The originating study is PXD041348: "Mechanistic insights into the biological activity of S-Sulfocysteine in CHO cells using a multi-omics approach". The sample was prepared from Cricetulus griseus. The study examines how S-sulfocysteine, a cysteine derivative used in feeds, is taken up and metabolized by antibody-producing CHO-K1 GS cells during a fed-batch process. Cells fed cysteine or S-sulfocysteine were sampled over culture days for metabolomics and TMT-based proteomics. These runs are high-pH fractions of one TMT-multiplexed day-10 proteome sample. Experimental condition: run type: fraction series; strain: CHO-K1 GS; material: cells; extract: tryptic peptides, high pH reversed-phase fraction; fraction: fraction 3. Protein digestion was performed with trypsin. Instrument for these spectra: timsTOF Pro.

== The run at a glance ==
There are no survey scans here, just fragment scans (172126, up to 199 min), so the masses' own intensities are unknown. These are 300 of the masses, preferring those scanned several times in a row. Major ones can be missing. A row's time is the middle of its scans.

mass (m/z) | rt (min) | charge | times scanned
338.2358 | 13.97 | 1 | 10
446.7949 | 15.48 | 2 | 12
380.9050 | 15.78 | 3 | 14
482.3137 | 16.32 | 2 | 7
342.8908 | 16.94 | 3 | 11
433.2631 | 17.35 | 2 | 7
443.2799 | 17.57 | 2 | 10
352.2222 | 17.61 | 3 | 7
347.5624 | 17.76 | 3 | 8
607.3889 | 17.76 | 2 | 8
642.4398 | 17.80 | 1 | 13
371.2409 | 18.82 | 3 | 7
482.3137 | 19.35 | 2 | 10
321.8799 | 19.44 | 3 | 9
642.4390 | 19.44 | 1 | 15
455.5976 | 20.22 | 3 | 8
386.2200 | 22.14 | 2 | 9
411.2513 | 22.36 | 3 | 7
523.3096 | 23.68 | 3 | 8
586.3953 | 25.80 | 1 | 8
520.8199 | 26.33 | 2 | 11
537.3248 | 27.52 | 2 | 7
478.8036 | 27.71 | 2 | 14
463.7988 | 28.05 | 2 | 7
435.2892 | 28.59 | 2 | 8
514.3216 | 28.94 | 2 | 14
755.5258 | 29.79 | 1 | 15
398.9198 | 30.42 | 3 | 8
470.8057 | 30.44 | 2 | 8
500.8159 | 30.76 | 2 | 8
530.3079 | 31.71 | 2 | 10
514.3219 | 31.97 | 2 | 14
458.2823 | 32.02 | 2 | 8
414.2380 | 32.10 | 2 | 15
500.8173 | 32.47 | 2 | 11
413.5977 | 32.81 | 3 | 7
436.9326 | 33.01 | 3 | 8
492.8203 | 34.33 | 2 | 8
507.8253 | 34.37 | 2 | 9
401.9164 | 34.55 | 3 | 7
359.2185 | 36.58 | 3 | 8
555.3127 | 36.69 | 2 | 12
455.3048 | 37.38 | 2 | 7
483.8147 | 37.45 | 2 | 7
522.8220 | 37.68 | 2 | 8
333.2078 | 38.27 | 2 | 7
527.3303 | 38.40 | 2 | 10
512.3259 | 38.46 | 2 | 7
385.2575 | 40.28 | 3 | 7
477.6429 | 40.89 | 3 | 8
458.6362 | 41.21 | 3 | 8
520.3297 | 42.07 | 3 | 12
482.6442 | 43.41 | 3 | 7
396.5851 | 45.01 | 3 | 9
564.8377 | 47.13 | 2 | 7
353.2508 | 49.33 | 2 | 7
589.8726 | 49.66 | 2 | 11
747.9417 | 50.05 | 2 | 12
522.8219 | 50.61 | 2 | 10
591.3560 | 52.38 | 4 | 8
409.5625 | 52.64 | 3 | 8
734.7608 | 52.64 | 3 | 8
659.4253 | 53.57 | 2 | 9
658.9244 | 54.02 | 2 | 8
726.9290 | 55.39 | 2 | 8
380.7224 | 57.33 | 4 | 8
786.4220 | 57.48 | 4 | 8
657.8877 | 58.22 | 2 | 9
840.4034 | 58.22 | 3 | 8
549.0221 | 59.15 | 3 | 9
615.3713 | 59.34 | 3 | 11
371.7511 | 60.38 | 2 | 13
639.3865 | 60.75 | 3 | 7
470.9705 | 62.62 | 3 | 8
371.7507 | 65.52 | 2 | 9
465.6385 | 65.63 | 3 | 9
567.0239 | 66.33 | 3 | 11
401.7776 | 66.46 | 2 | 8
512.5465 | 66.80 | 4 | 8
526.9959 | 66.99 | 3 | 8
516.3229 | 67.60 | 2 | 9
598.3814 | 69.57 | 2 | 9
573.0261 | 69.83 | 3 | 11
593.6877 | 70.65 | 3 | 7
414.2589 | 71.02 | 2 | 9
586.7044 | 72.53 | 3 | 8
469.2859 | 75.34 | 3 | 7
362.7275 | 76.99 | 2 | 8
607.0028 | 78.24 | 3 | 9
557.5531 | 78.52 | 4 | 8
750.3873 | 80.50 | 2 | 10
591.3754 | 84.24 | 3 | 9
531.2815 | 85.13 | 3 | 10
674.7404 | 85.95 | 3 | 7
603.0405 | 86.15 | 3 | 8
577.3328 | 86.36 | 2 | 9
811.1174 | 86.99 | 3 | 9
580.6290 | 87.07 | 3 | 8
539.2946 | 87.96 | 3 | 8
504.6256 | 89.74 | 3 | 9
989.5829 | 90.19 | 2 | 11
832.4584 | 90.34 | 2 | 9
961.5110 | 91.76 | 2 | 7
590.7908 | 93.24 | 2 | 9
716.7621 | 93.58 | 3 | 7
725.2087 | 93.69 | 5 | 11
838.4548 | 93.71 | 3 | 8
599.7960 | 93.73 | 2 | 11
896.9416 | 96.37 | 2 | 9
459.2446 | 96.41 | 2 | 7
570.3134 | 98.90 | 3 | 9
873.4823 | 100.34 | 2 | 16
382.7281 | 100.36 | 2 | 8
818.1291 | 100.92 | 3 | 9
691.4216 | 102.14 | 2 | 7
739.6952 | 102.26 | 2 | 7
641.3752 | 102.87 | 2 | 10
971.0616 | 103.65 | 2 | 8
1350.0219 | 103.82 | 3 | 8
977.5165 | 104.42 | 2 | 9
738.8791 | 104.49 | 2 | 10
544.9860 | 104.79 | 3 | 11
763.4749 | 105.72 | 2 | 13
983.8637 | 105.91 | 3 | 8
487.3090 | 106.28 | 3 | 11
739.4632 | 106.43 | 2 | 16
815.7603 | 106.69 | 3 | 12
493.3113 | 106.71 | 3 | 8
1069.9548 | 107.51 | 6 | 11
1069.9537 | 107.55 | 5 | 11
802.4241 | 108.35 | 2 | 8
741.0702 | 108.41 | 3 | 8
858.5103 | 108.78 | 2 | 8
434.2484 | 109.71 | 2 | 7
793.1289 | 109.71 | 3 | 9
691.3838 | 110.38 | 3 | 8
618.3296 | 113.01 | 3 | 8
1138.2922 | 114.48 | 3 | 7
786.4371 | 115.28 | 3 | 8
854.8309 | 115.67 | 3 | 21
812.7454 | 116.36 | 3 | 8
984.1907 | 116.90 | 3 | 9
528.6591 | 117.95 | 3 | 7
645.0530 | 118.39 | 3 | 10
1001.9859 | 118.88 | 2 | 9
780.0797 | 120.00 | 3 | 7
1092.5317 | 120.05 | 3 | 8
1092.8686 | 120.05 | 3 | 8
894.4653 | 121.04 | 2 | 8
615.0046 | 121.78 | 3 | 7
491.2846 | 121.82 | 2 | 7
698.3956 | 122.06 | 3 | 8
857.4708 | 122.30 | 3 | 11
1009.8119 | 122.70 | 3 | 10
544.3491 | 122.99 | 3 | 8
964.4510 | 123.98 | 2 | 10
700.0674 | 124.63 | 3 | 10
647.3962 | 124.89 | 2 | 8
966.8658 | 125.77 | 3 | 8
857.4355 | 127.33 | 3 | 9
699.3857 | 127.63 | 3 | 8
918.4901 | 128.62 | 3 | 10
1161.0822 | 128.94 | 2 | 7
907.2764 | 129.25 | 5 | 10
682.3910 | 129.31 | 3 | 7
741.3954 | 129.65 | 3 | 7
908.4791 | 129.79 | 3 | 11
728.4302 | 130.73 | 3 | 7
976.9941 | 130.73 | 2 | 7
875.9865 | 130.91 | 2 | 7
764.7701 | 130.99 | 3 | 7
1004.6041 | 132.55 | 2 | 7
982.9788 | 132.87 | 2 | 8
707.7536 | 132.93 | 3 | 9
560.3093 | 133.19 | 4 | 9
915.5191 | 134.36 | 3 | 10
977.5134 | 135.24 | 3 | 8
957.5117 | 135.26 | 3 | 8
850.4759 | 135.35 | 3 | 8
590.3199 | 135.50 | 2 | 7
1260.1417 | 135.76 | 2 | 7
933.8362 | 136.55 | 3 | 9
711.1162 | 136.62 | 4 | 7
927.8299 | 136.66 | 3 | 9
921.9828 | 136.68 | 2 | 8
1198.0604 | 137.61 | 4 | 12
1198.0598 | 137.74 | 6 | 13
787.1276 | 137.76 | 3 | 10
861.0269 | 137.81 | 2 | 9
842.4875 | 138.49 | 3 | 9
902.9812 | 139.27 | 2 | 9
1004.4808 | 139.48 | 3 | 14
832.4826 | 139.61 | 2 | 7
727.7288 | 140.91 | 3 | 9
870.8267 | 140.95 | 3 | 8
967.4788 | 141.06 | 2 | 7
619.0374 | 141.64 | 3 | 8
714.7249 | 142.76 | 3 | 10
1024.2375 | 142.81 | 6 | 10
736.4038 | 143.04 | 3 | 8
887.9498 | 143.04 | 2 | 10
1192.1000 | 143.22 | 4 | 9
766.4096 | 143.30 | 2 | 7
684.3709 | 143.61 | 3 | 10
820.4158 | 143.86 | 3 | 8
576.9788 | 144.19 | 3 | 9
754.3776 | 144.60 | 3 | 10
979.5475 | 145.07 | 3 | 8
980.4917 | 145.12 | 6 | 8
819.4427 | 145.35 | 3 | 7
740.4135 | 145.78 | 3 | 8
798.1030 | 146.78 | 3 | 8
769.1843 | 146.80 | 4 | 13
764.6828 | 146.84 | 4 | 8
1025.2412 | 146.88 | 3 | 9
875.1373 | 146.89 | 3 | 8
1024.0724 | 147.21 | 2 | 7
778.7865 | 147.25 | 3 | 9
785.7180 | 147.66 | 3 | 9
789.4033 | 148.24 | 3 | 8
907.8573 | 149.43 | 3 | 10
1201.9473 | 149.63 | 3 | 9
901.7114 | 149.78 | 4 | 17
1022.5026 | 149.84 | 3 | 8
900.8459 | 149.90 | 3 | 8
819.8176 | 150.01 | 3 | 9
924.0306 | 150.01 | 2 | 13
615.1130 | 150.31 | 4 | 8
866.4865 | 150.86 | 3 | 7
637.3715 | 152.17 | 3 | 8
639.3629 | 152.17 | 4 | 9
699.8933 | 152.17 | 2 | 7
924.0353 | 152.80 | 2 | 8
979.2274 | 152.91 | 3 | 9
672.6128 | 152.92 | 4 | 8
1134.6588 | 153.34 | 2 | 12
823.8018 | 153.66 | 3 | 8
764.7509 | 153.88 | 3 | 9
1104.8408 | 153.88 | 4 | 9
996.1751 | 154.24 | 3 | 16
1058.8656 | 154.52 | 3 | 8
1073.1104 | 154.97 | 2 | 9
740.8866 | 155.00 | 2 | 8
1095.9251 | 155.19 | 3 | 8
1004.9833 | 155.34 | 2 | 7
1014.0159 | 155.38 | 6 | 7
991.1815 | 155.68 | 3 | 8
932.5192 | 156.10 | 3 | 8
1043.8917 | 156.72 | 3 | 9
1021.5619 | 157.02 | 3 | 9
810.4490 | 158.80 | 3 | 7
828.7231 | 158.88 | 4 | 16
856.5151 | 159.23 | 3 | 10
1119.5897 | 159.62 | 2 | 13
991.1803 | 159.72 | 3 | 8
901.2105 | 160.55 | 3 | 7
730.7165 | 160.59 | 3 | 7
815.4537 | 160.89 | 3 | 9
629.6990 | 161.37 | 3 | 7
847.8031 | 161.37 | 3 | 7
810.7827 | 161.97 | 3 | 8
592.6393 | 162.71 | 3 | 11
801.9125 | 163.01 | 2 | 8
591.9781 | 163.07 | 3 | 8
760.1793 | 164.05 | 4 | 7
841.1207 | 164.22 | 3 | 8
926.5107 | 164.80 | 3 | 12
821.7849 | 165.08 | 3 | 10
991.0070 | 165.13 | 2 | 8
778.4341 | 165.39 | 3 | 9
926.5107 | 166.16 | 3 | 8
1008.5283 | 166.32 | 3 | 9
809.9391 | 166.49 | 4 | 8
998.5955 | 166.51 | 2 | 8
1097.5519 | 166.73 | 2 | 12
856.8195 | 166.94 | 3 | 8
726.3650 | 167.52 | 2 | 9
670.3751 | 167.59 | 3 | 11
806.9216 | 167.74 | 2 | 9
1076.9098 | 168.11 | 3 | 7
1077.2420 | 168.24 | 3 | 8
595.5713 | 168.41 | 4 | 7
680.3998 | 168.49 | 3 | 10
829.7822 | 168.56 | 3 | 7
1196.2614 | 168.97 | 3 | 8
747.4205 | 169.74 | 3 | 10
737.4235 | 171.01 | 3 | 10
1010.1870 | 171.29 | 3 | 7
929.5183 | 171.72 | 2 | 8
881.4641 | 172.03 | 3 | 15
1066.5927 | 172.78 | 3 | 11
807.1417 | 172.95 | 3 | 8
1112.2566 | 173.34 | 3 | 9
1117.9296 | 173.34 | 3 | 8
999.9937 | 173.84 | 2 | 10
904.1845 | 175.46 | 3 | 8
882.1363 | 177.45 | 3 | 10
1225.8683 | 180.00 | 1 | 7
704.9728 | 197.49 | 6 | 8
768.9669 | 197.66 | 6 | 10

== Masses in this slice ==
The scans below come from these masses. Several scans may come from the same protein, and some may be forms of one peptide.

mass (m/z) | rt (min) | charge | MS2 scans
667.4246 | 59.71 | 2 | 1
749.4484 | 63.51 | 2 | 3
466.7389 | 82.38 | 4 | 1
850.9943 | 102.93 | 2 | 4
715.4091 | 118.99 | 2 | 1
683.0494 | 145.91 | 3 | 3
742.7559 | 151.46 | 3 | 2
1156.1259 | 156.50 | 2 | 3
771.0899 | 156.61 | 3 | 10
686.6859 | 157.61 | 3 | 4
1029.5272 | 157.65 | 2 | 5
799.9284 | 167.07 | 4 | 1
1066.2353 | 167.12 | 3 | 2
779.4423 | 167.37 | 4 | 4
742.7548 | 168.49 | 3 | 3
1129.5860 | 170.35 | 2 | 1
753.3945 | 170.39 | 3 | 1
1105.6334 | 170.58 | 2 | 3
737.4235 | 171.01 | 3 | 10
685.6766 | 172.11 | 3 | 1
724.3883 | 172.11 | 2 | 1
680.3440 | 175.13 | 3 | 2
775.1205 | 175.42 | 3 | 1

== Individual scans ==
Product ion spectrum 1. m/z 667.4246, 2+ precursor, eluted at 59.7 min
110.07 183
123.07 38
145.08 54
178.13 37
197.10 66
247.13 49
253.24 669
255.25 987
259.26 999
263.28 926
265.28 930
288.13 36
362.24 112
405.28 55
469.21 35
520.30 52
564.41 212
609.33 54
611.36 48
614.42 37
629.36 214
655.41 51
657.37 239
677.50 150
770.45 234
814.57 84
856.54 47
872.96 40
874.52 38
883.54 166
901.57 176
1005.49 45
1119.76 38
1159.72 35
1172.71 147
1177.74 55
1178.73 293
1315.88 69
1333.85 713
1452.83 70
Rank 1: (tmtpro)-GASHILK(tmtpro)
ID confidence: fairly confident
Also possible: (tmtpro)-GASHIIK(tmtpro) (doubtful)
Ion assignments, assuming the first:
| m/z | ion |
|---|---|
| 110.07 | imm. H |
| 362.24 | b1 |
| 405.28 | a2 |
| 520.30 | b3 |
| 564.41 | y2 |
| 657.37 | b4 |
| 677.50 | y3 |
| 770.45 | b5 |
| 883.54 | b6 |
| 901.57 | y5 |
| 1333.85 | prec |

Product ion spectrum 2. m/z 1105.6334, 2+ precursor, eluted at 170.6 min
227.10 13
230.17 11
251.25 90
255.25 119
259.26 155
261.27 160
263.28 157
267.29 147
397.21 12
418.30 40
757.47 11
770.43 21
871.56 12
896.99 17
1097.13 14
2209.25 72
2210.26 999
Rank 1: (tmtpro)-IPELLAEGVVDSMTK(tmtpro)
ID confidence: tentative
Ion assignments:
| m/z | ion |
|---|---|
| 418.30 | b1 |
| 757.47 | b4 |
| 770.43 | y4 |
| 896.99 | y14^2 |
| 1097.13 | prec-NH3^2 |
| 2210.26 | prec |

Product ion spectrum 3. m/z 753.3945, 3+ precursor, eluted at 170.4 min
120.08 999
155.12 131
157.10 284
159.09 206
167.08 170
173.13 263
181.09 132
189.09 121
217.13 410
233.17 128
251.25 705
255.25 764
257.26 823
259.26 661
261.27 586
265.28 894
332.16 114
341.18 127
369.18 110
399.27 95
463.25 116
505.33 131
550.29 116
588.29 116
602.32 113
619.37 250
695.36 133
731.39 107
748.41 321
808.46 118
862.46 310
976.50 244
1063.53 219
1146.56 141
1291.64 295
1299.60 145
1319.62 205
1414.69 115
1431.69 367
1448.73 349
Rank 1: (tmtpro)-SLNENNSTGNIFISPFSI
ID confidence: confident
Ion assignments:
| m/z | ion |
|---|---|
| 120.08 | imm. F |
| 332.16 | internal SPF |
| 463.25 | y4 |
| 505.33 | b2 |
| 550.29 | y5 |
| 619.37 | b3 |
| 731.39 | b4-NH3 |
| 748.41 | b4 |
| 862.46 | b5 |
| 976.50 | b6 |
| 1063.53 | b7 |
| 1146.56 | b8-H2O |
| 1431.69 | b11-NH3 |
| 1448.73 | b11 |

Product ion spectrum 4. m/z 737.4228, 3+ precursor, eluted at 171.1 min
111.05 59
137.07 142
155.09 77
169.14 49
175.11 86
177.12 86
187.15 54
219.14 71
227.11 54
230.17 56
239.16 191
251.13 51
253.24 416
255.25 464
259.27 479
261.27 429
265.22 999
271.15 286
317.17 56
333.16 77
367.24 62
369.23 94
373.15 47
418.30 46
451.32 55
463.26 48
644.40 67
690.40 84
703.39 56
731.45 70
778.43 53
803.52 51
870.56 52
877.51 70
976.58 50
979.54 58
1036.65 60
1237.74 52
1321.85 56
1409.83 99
Rank 1: (tmtpro)-IPELLAEGVVDSMTK(tmtpro)
ID confidence: fairly confident
Ion assignments:
| m/z | ion |
|---|---|
| 418.30 | b1 |
| 451.32 | y1 |
| 644.40 | b3 |
| 870.56 | b5 |

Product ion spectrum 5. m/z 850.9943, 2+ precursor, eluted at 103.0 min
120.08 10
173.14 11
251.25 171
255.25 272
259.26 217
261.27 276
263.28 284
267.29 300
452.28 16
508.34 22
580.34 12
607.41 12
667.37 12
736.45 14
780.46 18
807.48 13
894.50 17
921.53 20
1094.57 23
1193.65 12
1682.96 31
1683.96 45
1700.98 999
Rank 1: (tmtpro)-FQSLNAEVGK(tmtpro)
ID confidence: fairly confident
Ion assignments:
| m/z | ion |
|---|---|
| 120.08 | imm. F |
| 452.28 | b1 |
| 508.34 | y2 |
| 580.34 | b2 |
| 607.41 | y3 |
| 667.37 | b3 |
| 736.45 | y4 |
| 780.46 | b4 |
| 807.48 | y5 |
| 894.50 | b5 |
| 921.53 | y6 |
| 1094.57 | b7 |
| 1193.65 | b8 |
| 1700.98 | prec |

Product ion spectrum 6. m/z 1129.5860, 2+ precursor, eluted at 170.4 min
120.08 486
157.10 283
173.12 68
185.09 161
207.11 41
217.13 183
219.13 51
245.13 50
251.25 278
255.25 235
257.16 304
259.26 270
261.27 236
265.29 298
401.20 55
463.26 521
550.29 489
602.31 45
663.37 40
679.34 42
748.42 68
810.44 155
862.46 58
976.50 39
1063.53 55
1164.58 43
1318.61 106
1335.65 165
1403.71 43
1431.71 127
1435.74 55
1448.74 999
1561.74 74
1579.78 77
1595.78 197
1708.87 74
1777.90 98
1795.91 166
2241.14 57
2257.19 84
Same neutral mass as scan 3, at another charge and at about the same time. Shared peaks include scan 3's b4, b5, b6, b7, b11, y4 and y5.
Rank 1: (tmtpro)-SLNENNSTGNIFISPFSI
ID confidence: confident
Ion assignments:
| m/z | ion |
|---|---|
| 120.08 | imm. F |
| 157.10 | internal SP-CO |
| 185.09 | internal SP |
| 217.13 | internal PF-CO |
| 219.13 | y2 |
| 245.13 | internal PF |
| 463.26 | y4 |
| 550.29 | y5 |
| 663.37 | y6 |
| 748.42 | b4 |
| 810.44 | y7 |
| 862.46 | b5 |
| 976.50 | b6 |
| 1063.53 | b7 |
| 1164.58 | b8 |
| 1318.61 | b10-NH3 |
| 1335.65 | b10 |
| 1431.71 | b11-NH3 |
| 1448.74 | b11 |
| 1595.78 | b12 |
| 1708.87 | b13 |
| 1777.90 | b14-H2O |
| 1795.91 | b14 |

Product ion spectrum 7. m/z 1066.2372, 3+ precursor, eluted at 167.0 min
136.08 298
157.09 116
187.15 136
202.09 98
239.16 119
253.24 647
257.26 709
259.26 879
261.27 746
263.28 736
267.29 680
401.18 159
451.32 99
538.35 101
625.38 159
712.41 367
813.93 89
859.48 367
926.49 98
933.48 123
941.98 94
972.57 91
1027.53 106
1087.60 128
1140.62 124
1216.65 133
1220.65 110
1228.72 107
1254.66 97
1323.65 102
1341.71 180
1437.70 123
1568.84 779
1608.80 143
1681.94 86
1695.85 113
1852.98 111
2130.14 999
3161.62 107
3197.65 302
Rank 1: (tmtpro)-LEESYTLNSNLGSLGVQDLFSSSK(tmtpro)
ID confidence: confident
Ion assignments:
| m/z | ion |
|---|---|
| 136.08 | imm. Y |
| 451.32 | y1 |
| 538.35 | y2 |
| 625.38 | y3 |
| 712.41 | y4 |
| 859.48 | y5 |
| 926.49 | b5 |
| 972.57 | y6 |
| 1027.53 | b6 |
| 1087.60 | y7 |
| 1140.62 | b7 |
| 1254.66 | b8 |
| 1323.65 | b9-H2O |
| 1341.71 | b9 |
| 1437.70 | b10-H2O |
| 1568.84 | b11 |
| 1608.80 | b12-NH3 |
| 1695.85 | b13-NH3 |

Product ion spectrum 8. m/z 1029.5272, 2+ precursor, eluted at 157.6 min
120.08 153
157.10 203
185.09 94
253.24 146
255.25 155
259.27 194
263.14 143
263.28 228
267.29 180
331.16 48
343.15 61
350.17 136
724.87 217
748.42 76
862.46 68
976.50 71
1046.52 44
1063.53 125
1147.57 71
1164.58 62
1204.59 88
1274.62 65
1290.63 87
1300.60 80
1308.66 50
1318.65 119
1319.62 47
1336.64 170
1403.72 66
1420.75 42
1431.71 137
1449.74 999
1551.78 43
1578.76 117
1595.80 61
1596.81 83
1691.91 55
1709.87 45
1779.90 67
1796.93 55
Compared with scan 6, this peptide measures about 200.12 Da lighter. The peaks in common include scan 6's b4, b5, b6, b7, b8 and b12. Moved by the same mass: that scan's y4 to 263.14 (y2 here), y5 to 350.17 (y3 here).
Rank 1: (tmtpro)-SLNENNSTGNIFISPF
ID confidence: confident
Ion assignments:
| m/z | ion |
|---|---|
| 120.08 | imm. F |
| 263.14 | y2 |
| 350.17 | y3 |
| 748.42 | b4 |
| 862.46 | b5 |
| 976.50 | b6 |
| 1063.53 | b7 |
| 1164.58 | b8 |
| 1431.71 | b11-NH3 |
| 1578.76 | b12-NH3 |
| 1595.80 | b12 |
| 1596.81 | b12 isotope |

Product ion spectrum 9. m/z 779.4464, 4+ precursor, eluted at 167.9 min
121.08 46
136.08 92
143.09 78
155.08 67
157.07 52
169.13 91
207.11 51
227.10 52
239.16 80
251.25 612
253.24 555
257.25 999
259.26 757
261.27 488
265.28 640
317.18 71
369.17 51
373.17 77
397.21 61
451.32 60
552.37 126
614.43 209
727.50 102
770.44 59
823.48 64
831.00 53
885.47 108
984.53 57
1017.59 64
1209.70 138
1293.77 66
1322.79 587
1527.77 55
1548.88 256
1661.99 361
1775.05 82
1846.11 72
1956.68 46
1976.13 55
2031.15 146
Against scan 4, the neutral mass is about 904.51 Da heavier. Recurring here: scan 4's y1. Shifted by that mass: that scan's b1 to 1322.79 (b7 here), b3 to 1548.88 (b9 here), b5 to 1775.05 (b11 here).
Rank 1: (tmtpro)-GQTEGK(tmtpro)IPELLAEGVVDSMTK(tmtpro)
ID confidence: confident
Ion assignments:
| m/z | ion |
|---|---|
| 451.32 | y1 |
| 552.37 | y2 |
| 770.44 | y4 |
| 885.47 | y5 |
| 984.53 | y6 |
| 1209.70 | b6 |
| 1322.79 | b7 |
| 1548.88 | b9 |
| 1661.99 | b10 |
| 1775.05 | b11 |
| 1846.11 | b12 |

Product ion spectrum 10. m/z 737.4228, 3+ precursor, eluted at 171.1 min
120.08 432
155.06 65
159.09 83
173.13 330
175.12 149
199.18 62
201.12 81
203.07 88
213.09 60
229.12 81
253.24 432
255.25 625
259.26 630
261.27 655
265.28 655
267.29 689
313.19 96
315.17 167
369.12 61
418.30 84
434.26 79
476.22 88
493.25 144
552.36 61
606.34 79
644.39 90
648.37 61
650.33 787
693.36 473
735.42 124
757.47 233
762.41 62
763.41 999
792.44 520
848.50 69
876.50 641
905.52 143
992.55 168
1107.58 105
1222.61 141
Compared with scan 9, the neutral mass is about 904.51 Da lighter. Shared peaks include scan 9's y2. Moved by the same mass: scan 9's b9 to 644.39 (b3 here), b10 to 757.47 (b4 here).
Rank 1: (tmtpro)-IPELLAEGVVDSMTK(tmtpro)
ID confidence: tentative
Ion assignments:
| m/z | ion |
|---|---|
| 418.30 | b1 |
| 552.36 | y2 |
| 644.39 | b3 |
| 757.47 | b4 |
Another precursor seems to contribute: (tmtpro)-ETDLLLDDSLVSLFGNR, 3+, precursor 737.73. Ions: y1 175.12, y4 493.25, y5 606.34, b3 650.33, y6 693.36, b4 763.41, y7 792.44, b5 876.50, y8 905.52, y9 992.55, y10 1107.58, y11 1222.61

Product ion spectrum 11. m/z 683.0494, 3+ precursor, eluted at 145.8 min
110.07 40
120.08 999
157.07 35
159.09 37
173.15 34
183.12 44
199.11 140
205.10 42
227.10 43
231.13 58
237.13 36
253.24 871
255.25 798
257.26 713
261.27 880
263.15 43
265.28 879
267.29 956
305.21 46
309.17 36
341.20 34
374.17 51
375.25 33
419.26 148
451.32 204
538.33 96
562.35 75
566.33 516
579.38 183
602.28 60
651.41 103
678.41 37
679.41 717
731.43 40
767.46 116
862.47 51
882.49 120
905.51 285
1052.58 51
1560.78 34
Rank 1: (tmtpro)-NFLPEFLDSTQK(tmtpro)
ID confidence: confident
Ion assignments:
| m/z | ion |
|---|---|
| 120.08 | imm. F |
| 305.21 | intact tag |
| 374.17 | internal PEF |
| 419.26 | b1 |
| 451.32 | y1 |
| 538.33 | a2 |
| 562.35 | y2-NH3 |
| 566.33 | b2 |
| 579.38 | y2 |
| 602.28 | internal PEFLD |
| 651.41 | a3 |
| 679.41 | b3 |
| 767.46 | y4 |
| 882.49 | y5 |
| 905.51 | b5 |
| 1052.58 | b6 |

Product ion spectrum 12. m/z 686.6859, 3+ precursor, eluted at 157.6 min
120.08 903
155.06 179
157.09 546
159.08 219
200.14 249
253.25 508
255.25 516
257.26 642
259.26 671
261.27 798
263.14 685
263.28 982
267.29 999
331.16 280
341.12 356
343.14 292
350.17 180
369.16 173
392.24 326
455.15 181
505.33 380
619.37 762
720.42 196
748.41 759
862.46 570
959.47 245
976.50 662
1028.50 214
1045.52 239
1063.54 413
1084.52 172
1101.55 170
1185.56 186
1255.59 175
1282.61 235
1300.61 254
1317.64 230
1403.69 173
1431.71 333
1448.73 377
The same neutral mass as scan 8, in a different charge state and at about the same time. The peaks in common include scan 8's b4, b5, b6, b7, y2 and y3.
Rank 1: (tmtpro)-SLNENNSTGNIFISPF
ID confidence: confident
Ion assignments:
| m/z | ion |
|---|---|
| 120.08 | imm. F |
| 263.14 | y2 |
| 350.17 | y3 |
| 392.24 | b1 |
| 505.33 | b2 |
| 619.37 | b3 |
| 720.42 | a4 |
| 748.41 | b4 |
| 862.46 | b5 |
| 959.47 | b6-NH3 |
| 976.50 | b6 |
| 1045.52 | b7-H2O |
| 1063.54 | b7 |
| 1317.64 | b10-H2O |
| 1431.71 | b11-NH3 |
| 1448.73 | b11 |

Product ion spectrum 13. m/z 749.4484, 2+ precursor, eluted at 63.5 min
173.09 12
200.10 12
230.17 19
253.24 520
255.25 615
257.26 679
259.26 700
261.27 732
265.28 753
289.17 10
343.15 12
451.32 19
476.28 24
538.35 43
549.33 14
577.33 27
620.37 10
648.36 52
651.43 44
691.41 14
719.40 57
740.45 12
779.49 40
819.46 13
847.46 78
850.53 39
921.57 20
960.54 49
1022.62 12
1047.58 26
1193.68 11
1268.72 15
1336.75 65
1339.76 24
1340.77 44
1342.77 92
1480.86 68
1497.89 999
Rank 1: (tmtpro)-GNTAAQLSK(tmtpro)
ID confidence: fairly confident
Ion assignments:
| m/z | ion |
|---|---|
| 451.32 | y1 |
| 476.28 | b2 |
| 538.35 | y2 |
| 549.33 | a3 |
| 577.33 | b3 |
| 620.37 | a4 |
| 648.36 | b4 |
| 651.43 | y3 |
| 691.41 | a5 |
| 719.40 | b5 |
| 740.45 | prec-H2O^2 |
| 779.49 | y4 |
| 819.46 | a6 |
| 847.46 | b6 |
| 850.53 | y5 |
| 921.57 | y6 |
| 960.54 | b7 |
| 1022.62 | y7 |
| 1047.58 | b8 |
| 1497.89 | prec |

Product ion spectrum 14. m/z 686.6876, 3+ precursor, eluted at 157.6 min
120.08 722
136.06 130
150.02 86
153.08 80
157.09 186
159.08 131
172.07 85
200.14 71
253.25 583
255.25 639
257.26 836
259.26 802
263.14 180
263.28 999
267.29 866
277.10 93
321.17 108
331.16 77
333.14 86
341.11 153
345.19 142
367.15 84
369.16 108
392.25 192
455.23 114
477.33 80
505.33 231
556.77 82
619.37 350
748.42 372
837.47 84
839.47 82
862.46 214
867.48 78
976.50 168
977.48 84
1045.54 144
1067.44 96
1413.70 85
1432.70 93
Same neutral mass as scan 8, in a different charge state and at about the same time. The peaks in common include that scan's b4, b5, b6 and y2.
Rank 1: (tmtpro)-SLNENNSTGNIFISPF
ID confidence: fairly confident
Ion assignments:
| m/z | ion |
|---|---|
| 120.08 | imm. F |
| 263.14 | y2 |
| 392.25 | b1 |
| 477.33 | a2 |
| 505.33 | b2 |
| 619.37 | b3 |
| 748.42 | b4 |
| 862.46 | b5 |
| 976.50 | b6 |
| 1045.54 | b7-H2O |

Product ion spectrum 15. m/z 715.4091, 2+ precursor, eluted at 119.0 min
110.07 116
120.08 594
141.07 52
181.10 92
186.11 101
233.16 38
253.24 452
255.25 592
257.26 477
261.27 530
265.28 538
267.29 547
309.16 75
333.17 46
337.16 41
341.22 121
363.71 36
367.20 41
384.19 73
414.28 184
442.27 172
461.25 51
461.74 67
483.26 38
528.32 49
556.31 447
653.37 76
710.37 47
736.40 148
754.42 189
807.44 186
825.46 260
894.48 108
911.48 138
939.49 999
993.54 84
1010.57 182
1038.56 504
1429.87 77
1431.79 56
Rank 1: (tmtpro)-HNPTANVLFL
ID confidence: confident
Ion assignments:
| m/z | ion |
|---|---|
| 110.07 | imm. H |
| 120.08 | imm. F |
| 414.28 | a1 |
| 442.27 | b1 |
| 461.25 | b6-H2O^2 |
| 461.74 | b6-NH3^2 |
| 483.26 | internal PTANV |
| 528.32 | a2 |
| 556.31 | b2 |
| 653.37 | b3 |
| 736.40 | b4-H2O |
| 754.42 | b4 |
| 807.44 | b5-H2O |
| 825.46 | b5 |
| 939.49 | b6 |
| 1010.57 | a7 |
| 1038.56 | b7 |

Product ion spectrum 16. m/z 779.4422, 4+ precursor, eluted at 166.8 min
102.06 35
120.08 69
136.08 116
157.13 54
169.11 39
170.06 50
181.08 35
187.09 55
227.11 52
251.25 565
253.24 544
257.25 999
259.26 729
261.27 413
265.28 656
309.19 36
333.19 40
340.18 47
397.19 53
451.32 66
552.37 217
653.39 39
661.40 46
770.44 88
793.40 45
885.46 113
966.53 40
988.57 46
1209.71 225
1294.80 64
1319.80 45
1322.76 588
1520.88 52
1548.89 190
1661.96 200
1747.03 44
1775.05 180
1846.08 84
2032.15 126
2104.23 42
Same precursor as scan 9. Recurring here: scan 9's b9, b10, b11, b12, y1, y2, y4 and y5.
Rank 1: (tmtpro)-GQTEGK(tmtpro)IPELLAEGVVDSMTK(tmtpro)
ID confidence: confident
Ion assignments:
| m/z | ion |
|---|---|
| 102.06 | imm. E |
| 340.18 | internal IPE |
| 451.32 | y1 |
| 552.37 | y2 |
| 653.39 | b7-NH3^2 |
| 770.44 | y4 |
| 885.46 | y5 |
| 966.53 | y6-H2O |
| 1209.71 | b6 |
| 1520.88 | a9 |
| 1548.89 | b9 |
| 1661.96 | b10 |
| 1775.05 | b11 |
| 1846.08 | b12 |
| 2032.15 | b14 |

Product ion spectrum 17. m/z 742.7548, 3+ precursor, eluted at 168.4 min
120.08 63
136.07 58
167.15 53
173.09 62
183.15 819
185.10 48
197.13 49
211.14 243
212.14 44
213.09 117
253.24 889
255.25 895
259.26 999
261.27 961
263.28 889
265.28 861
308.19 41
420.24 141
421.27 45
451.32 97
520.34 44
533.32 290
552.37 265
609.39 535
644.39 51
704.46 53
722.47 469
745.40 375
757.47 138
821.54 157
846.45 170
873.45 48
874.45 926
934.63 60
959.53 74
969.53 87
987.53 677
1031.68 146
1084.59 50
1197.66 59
Rank 1: (tmtpro)-IPELLAEGVVDSM(ox)TK(tmtpro)
ID confidence: fairly confident
Ion assignments:
| m/z | ion |
|---|---|
| 451.32 | y1 |
| 552.37 | y2 |
| 644.39 | b3 |
| 757.47 | b4 |
Another precursor seems to contribute: (tmtpro)-DLPDEIPLPLVIGTK(tmtpro), 3+, precursor 743.45. Ions: b2 533.32, y3 609.39, y4 722.47, b4 745.40, y5 821.54, b5 874.45, y6 934.63, b6 987.53, y7 1031.68, b7 1084.59, b8 1197.66

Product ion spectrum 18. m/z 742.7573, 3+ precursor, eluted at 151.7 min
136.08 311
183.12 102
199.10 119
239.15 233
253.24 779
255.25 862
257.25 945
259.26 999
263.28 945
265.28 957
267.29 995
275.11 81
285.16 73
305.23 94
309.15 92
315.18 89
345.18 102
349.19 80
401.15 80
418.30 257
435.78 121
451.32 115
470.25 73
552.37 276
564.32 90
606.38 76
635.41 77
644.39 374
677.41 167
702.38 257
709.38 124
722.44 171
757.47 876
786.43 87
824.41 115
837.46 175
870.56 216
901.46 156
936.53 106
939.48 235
Same precursor as scan 17, but 17 min earlier. Shared peaks include that scan's b3, b4, y1 and y2.
Rank 1: (tmtpro)-IPELLAEGVVDSM(ox)TK(tmtpro)
ID confidence: confident
Ion assignments:
| m/z | ion |
|---|---|
| 418.30 | b1 |
| 451.32 | y1 |
| 552.37 | y2 |
| 635.41 | y3-CH4SO |
| 644.39 | b3 |
| 722.44 | y4-CH4SO |
| 757.47 | b4 |
| 786.43 | y4 |
| 837.46 | y5-CH4SO |
| 870.56 | b5 |
| 901.46 | y5 |
| 936.53 | y6-CH4SO |

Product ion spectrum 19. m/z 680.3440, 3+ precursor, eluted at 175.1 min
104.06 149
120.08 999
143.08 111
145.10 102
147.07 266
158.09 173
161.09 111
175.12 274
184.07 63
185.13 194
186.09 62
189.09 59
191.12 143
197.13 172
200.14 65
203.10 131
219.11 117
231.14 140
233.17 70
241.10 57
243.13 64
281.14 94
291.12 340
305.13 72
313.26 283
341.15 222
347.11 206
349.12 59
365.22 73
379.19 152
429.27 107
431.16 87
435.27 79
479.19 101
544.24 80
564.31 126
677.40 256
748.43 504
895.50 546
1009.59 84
Rank 1: (ac)-MEQLSTANNLFALELFR
ID confidence: confident
Ion assignments:
| m/z | ion |
|---|---|
| 104.06 | imm. M |
| 120.08 | imm. F |
| 158.09 | y1-NH3 |
| 175.12 | y1 |
| 185.13 | internal AL |
| 189.09 | internal ST |
| 191.12 | internal FA-CO |
| 219.11 | internal FA |
| 243.13 | internal LE |
| 431.16 | b3 |
| 435.27 | y3 |
| 544.24 | b4 |
| 564.31 | y4 |
| 677.40 | y5 |
| 748.43 | y6 |
| 895.50 | y7 |

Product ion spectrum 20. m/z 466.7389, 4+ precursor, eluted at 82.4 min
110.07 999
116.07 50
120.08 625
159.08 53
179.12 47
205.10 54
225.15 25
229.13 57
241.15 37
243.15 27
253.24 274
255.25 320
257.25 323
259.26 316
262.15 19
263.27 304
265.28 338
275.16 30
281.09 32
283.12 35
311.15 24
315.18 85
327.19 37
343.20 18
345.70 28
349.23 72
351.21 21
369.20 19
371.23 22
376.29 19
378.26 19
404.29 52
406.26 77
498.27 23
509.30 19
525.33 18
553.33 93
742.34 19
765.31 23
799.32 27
Rank 1: (tmtpro)-TFHFDAVEDVHSR
ID confidence: confident
Ion assignments:
| m/z | ion |
|---|---|
| 110.07 | imm. H |
| 120.08 | imm. F |
| 262.15 | y2 |
| 345.70 | b3^2 |
| 378.26 | a1 |
| 406.26 | b1 |
| 498.27 | y4 |
| 525.33 | a2 |
| 553.33 | b2 |
| 742.34 | y6 |

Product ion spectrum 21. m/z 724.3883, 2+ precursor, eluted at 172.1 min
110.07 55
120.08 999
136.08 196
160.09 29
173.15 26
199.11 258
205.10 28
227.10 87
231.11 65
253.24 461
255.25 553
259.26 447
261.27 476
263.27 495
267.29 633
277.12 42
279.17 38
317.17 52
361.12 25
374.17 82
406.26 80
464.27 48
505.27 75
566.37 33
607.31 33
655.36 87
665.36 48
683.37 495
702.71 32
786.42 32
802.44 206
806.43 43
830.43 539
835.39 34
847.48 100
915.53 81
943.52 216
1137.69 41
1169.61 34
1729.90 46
Rank 1: (tmtpro)-TYNFLPEFL
ID confidence: fairly confident
Ion assignments:
| m/z | ion |
|---|---|
| 120.08 | imm. F |
| 136.08 | imm. Y |
| 279.17 | y2 |
| 374.17 | internal PEF |
| 406.26 | b1 |
| 505.27 | y4 |
| 665.36 | b3-H2O |
| 683.37 | b3 |
| 802.44 | a4 |
| 830.43 | b4 |
| 943.52 | b5 |
| 1169.61 | b7 |

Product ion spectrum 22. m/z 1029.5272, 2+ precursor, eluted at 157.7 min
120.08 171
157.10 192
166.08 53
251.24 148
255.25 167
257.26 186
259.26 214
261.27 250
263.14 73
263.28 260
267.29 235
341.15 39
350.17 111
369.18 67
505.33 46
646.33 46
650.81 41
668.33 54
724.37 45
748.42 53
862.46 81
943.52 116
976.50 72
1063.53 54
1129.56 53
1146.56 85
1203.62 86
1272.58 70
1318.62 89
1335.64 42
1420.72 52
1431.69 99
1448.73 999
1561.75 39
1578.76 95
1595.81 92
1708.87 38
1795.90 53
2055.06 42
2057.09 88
Same precursor as scan 8 and at about the same time. The peaks in common include that scan's b4, b5, b6, b7, b12, y2 and y3.
Rank 1: (tmtpro)-SLNENNSTGNIFISPF
ID confidence: confident
Ion assignments:
| m/z | ion |
|---|---|
| 120.08 | imm. F |
| 263.14 | y2 |
| 350.17 | y3 |
| 505.33 | b2 |
| 748.42 | b4 |
| 862.46 | b5 |
| 976.50 | b6 |
| 1063.53 | b7 |
| 1146.56 | b8-H2O |
| 1318.62 | b10-NH3 |
| 1335.64 | b10 |
| 1431.69 | b11-NH3 |
| 1448.73 | b11 |
| 1578.76 | b12-NH3 |
| 1595.81 | b12 |
| 1708.87 | b13 |
| 1795.90 | b14 |

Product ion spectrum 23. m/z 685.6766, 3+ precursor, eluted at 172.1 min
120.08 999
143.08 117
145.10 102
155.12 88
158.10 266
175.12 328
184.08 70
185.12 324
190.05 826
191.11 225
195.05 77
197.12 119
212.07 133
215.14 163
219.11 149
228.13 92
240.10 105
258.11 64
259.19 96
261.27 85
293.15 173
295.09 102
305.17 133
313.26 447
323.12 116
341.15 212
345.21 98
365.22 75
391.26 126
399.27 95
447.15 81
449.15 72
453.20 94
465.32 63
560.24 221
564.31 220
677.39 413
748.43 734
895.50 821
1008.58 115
Compared with scan 19, the neutral mass is about 16.00 Da heavier. The peaks in common include that scan's y1, y4, y5, y6 and y7. Moved by the same mass: that scan's b3 to 447.15, b4 to 560.24.
Rank 1: (ac)-M(ox)EQLSTANNLFALELFR
ID confidence: confident
Ion assignments:
| m/z | ion |
|---|---|
| 120.08 | imm. F |
| 175.12 | y1 |
| 190.05 | b1 |
| 219.11 | internal FA |
| 305.17 | y2-NH3 |
| 447.15 | b3 |
| 560.24 | b4 |
| 564.31 | y4 |
| 677.39 | y5 |
| 748.43 | y6 |
| 895.50 | y7 |
| 1008.58 | y8 |

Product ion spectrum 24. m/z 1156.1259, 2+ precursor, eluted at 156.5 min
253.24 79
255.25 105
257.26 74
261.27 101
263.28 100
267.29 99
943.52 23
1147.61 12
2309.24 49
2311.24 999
Rank 1: (tmtpro)-TYNFLPEFLDSTQK(tmtpro)
ID confidence: tentative
Ion assignments:
| m/z | ion |
|---|---|
| 943.52 | b5 |
| 1147.61 | prec-NH3^2 |
| 2311.24 | prec |

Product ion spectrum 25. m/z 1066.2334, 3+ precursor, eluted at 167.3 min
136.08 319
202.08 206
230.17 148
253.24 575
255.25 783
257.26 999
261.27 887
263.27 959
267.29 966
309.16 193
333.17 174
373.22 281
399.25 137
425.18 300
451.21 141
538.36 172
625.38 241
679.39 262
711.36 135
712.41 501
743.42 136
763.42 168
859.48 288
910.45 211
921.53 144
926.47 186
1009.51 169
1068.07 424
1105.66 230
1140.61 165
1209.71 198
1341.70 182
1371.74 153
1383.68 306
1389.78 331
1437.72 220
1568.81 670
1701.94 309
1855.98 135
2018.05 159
The same precursor as scan 7 and at about the same time. The peaks in common include that scan's b7, b9, b11, y2, y3, y4 and y5.
Rank 1: (tmtpro)-LEESYTLNSNLGSLGVQDLFSSSK(tmtpro)
ID confidence: fairly confident
Ion assignments:
| m/z | ion |
|---|---|
| 136.08 | imm. Y |
| 538.36 | y2 |
| 625.38 | y3 |
| 712.41 | y4 |
| 763.42 | b4 |
| 859.48 | y5 |
| 926.47 | b5 |
| 1009.51 | b6-H2O |
| 1140.61 | b7 |
| 1341.70 | b9 |
| 1371.74 | y10 |
| 1437.72 | b10-H2O |
| 1568.81 | b11 |
| 1855.98 | y15 |

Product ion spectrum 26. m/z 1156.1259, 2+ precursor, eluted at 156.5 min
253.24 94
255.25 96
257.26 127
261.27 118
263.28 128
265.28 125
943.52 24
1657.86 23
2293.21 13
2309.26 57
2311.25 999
Rank 1: (tmtpro)-TYNFLPEFLDSTQK(tmtpro)
ID confidence: tentative
Ion assignments:
| m/z | ion |
|---|---|
| 943.52 | b5 |
| 2311.25 | prec |

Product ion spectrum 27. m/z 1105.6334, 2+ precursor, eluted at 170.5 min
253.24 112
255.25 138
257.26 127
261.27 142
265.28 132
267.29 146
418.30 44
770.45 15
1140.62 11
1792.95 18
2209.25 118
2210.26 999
Rank 1: (tmtpro)-IPELLAEGVVDSMTK(tmtpro)
ID confidence: tentative
Ion assignments:
| m/z | ion |
|---|---|
| 418.30 | b1 |
| 770.45 | y4 |
| 1140.62 | y8 |
| 1792.95 | y14 |
| 2210.26 | prec |

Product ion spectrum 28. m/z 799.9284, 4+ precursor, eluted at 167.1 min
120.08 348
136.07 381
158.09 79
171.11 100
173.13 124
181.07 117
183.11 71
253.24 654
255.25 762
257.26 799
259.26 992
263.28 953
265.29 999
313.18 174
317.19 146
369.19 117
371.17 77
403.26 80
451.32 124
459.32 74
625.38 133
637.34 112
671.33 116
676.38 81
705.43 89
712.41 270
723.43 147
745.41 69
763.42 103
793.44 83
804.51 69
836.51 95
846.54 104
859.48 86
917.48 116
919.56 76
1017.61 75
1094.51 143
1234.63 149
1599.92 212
The same neutral mass as scan 7, in a different charge state and at about the same time. The peaks in common include that scan's y1, y3, y4 and y5.
Rank 1: (tmtpro)-LEESYTLNSNLGSLGVQDLFSSSK(tmtpro)
ID confidence: fairly confident
Ion assignments:
| m/z | ion |
|---|---|
| 120.08 | imm. F |
| 136.07 | imm. Y |
| 451.32 | y1 |
| 625.38 | y3 |
| 676.38 | b3 |
| 712.41 | y4 |
| 745.41 | b4-H2O |
| 763.42 | b4 |
| 859.48 | y5 |

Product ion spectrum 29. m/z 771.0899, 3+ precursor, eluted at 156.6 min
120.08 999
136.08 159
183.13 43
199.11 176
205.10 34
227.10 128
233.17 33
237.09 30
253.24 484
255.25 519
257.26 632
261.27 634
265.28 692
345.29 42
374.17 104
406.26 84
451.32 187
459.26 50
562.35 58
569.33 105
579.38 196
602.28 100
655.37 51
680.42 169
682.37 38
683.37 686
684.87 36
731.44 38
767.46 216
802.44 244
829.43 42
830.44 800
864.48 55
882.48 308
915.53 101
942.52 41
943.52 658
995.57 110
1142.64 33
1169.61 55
Compared with scan 11, the neutral mass is about 264.12 Da heavier. Shared peaks include that scan's y1, y2, y4 and y5. Moved by the same mass: that scan's b1 to 683.37 (b3 here), b2 to 830.44 (b4 here), b3 to 943.52 (b5 here), b5 to 1169.61 (b7 here).
Rank 1: (tmtpro)-TYNFLPEFLDSTQK(tmtpro)
ID confidence: confident
Ion assignments:
| m/z | ion |
|---|---|
| 120.08 | imm. F |
| 136.08 | imm. Y |
| 199.11 | internal PE-CO |
| 227.10 | internal PE |
| 374.17 | internal PEF |
| 406.26 | b1 |
| 451.32 | y1 |
| 562.35 | y2-NH3 |
| 569.33 | b2 |
| 579.38 | y2 |
| 602.28 | internal PEFLD |
| 655.37 | a3 |
| 680.42 | y3 |
| 683.37 | b3 |
| 684.87 | y9^2 |
| 767.46 | y4 |
| 802.44 | a4 |
| 830.44 | b4 |
| 864.48 | y5-H2O |
| 882.48 | y5 |
| 915.53 | a5 |
| 943.52 | b5 |
| 995.57 | y6 |
| 1142.64 | y7 |
| 1169.61 | b7 |

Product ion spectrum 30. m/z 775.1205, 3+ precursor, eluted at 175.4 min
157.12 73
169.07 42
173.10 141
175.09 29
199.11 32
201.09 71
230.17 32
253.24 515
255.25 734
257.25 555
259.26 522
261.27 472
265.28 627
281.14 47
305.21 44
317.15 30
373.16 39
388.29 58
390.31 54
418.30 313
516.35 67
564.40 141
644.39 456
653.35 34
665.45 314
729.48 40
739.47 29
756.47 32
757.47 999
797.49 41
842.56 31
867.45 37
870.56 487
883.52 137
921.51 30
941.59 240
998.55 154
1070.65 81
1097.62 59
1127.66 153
Relative to scan 4, the neutral mass is about 113.09 Da heavier. Shared peaks include scan 4's b1, b3 and b5. Moved by the same mass: scan 4's y1 to 564.40 (y2 here).
Rank 1: (tmtpro)-IPELLAEGVVDSMTK(tmtpro)L
ID confidence: confident
Ion assignments:
| m/z | ion |
|---|---|
| 201.09 | internal AE |
| 305.21 | intact tag |
| 418.30 | b1 |
| 564.40 | y2 |
| 644.39 | b3 |
| 653.35 | internal PELLAE |
| 665.45 | y3 |
| 739.47 | b4-H2O |
| 757.47 | b4 |
| 842.56 | a5 |
| 870.56 | b5 |
| 883.52 | y5 |
| 941.59 | b6 |
| 998.55 | y6 |
| 1070.65 | b7 |
| 1097.62 | y7 |
| 1127.66 | b8 |

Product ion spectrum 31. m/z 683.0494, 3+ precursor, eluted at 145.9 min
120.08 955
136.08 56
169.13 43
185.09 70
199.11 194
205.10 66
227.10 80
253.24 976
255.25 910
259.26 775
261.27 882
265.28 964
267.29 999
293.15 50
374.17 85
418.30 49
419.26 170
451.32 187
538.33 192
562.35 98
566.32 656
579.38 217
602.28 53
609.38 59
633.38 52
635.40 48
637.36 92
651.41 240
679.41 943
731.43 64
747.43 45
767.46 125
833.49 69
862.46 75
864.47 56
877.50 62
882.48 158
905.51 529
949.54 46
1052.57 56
The same precursor as scan 11 and at about the same time. Shared peaks include scan 11's b2, b3, b5, b6, y1, y2, y4 and y5.
Rank 1: (tmtpro)-NFLPEFLDSTQK(tmtpro)
ID confidence: confident
Ion assignments:
| m/z | ion |
|---|---|
| 120.08 | imm. F |
| 199.11 | internal PE-CO |
| 227.10 | internal PE |
| 419.26 | b1 |
| 451.32 | y1 |
| 538.33 | a2 |
| 562.35 | y2-NH3 |
| 566.32 | b2 |
| 579.38 | y2 |
| 602.28 | internal PEFLD |
| 651.41 | a3 |
| 679.41 | b3 |
| 767.46 | y4 |
| 864.47 | y5-H2O |
| 882.48 | y5 |
| 905.51 | b5 |
| 1052.57 | b6 |

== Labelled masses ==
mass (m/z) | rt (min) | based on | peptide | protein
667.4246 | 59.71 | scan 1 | (tmtpro)-GASHILK(tmtpro) | Serpinb1
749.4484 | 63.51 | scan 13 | (tmtpro)-GNTAAQLSK(tmtpro) | Serpinb1
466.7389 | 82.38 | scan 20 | (tmtpro)-TFHFDAVEDVHSR | Serpinb1
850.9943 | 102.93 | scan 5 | (tmtpro)-FQSLNAEVGK(tmtpro) | Serpinb1
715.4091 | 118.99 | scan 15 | (tmtpro)-HNPTANVLFL | Serpinb1
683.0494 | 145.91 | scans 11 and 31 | (tmtpro)-NFLPEFLDSTQK(tmtpro) | Serpinb1
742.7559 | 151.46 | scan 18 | (tmtpro)-IPELLAEGVVDSM(ox)TK(tmtpro) | Serpinb1
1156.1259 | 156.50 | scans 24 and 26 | (tmtpro)-TYNFLPEFLDSTQK(tmtpro) (uncertain) | Serpinb1, if the peptide is right
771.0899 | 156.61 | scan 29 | (tmtpro)-TYNFLPEFLDSTQK(tmtpro) | Serpinb1
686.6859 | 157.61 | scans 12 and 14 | (tmtpro)-SLNENNSTGNIFISPF | Serpinb1
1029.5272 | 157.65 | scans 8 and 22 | (tmtpro)-SLNENNSTGNIFISPF | Serpinb1
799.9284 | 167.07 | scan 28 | (tmtpro)-LEESYTLNSNLGSLGVQDLFSSSK(tmtpro) | Serpinb1
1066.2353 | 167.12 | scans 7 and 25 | (tmtpro)-LEESYTLNSNLGSLGVQDLFSSSK(tmtpro) | Serpinb1
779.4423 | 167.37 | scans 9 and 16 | (tmtpro)-GQTEGK(tmtpro)IPELLAEGVVDSMTK(tmtpro) | Serpinb1
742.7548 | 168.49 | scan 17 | (tmtpro)-IPELLAEGVVDSM(ox)TK(tmtpro) | Serpinb1
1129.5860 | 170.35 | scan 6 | (tmtpro)-SLNENNSTGNIFISPFSI | Serpinb1
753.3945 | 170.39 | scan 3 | (tmtpro)-SLNENNSTGNIFISPFSI | Serpinb1
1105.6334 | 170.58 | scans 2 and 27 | (tmtpro)-IPELLAEGVVDSMTK(tmtpro) (uncertain) | Serpinb1, if the peptide is right
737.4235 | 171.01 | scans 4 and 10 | (tmtpro)-IPELLAEGVVDSMTK(tmtpro) | Serpinb1
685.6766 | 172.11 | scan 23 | (ac)-M(ox)EQLSTANNLFALELFR | Serpinb1
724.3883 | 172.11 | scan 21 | (tmtpro)-TYNFLPEFL | Serpinb1
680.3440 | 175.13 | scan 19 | (ac)-MEQLSTANNLFALELFR | Serpinb1
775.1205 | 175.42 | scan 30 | (tmtpro)-IPELLAEGVVDSMTK(tmtpro)L | Serpinb1

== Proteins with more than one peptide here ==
- Scans 1, 3, 4, 5, 6, 7, 8, 9, 11, 12, 13, 14, 15, 16, 17, 18, 19, 20, 21, 22, 23, 25, 28, 29, 30 and 31: 15 peptides of Leukocyte elastase inhibitor (Serpinb1, G3GWX6). These scans cover residues 1-35, 48-79, 81-87, 97-110, 138-159, 278-301 and 364-373 of its 379 residues. Scans 2, 10, 24, 26 and 27 may belong here too.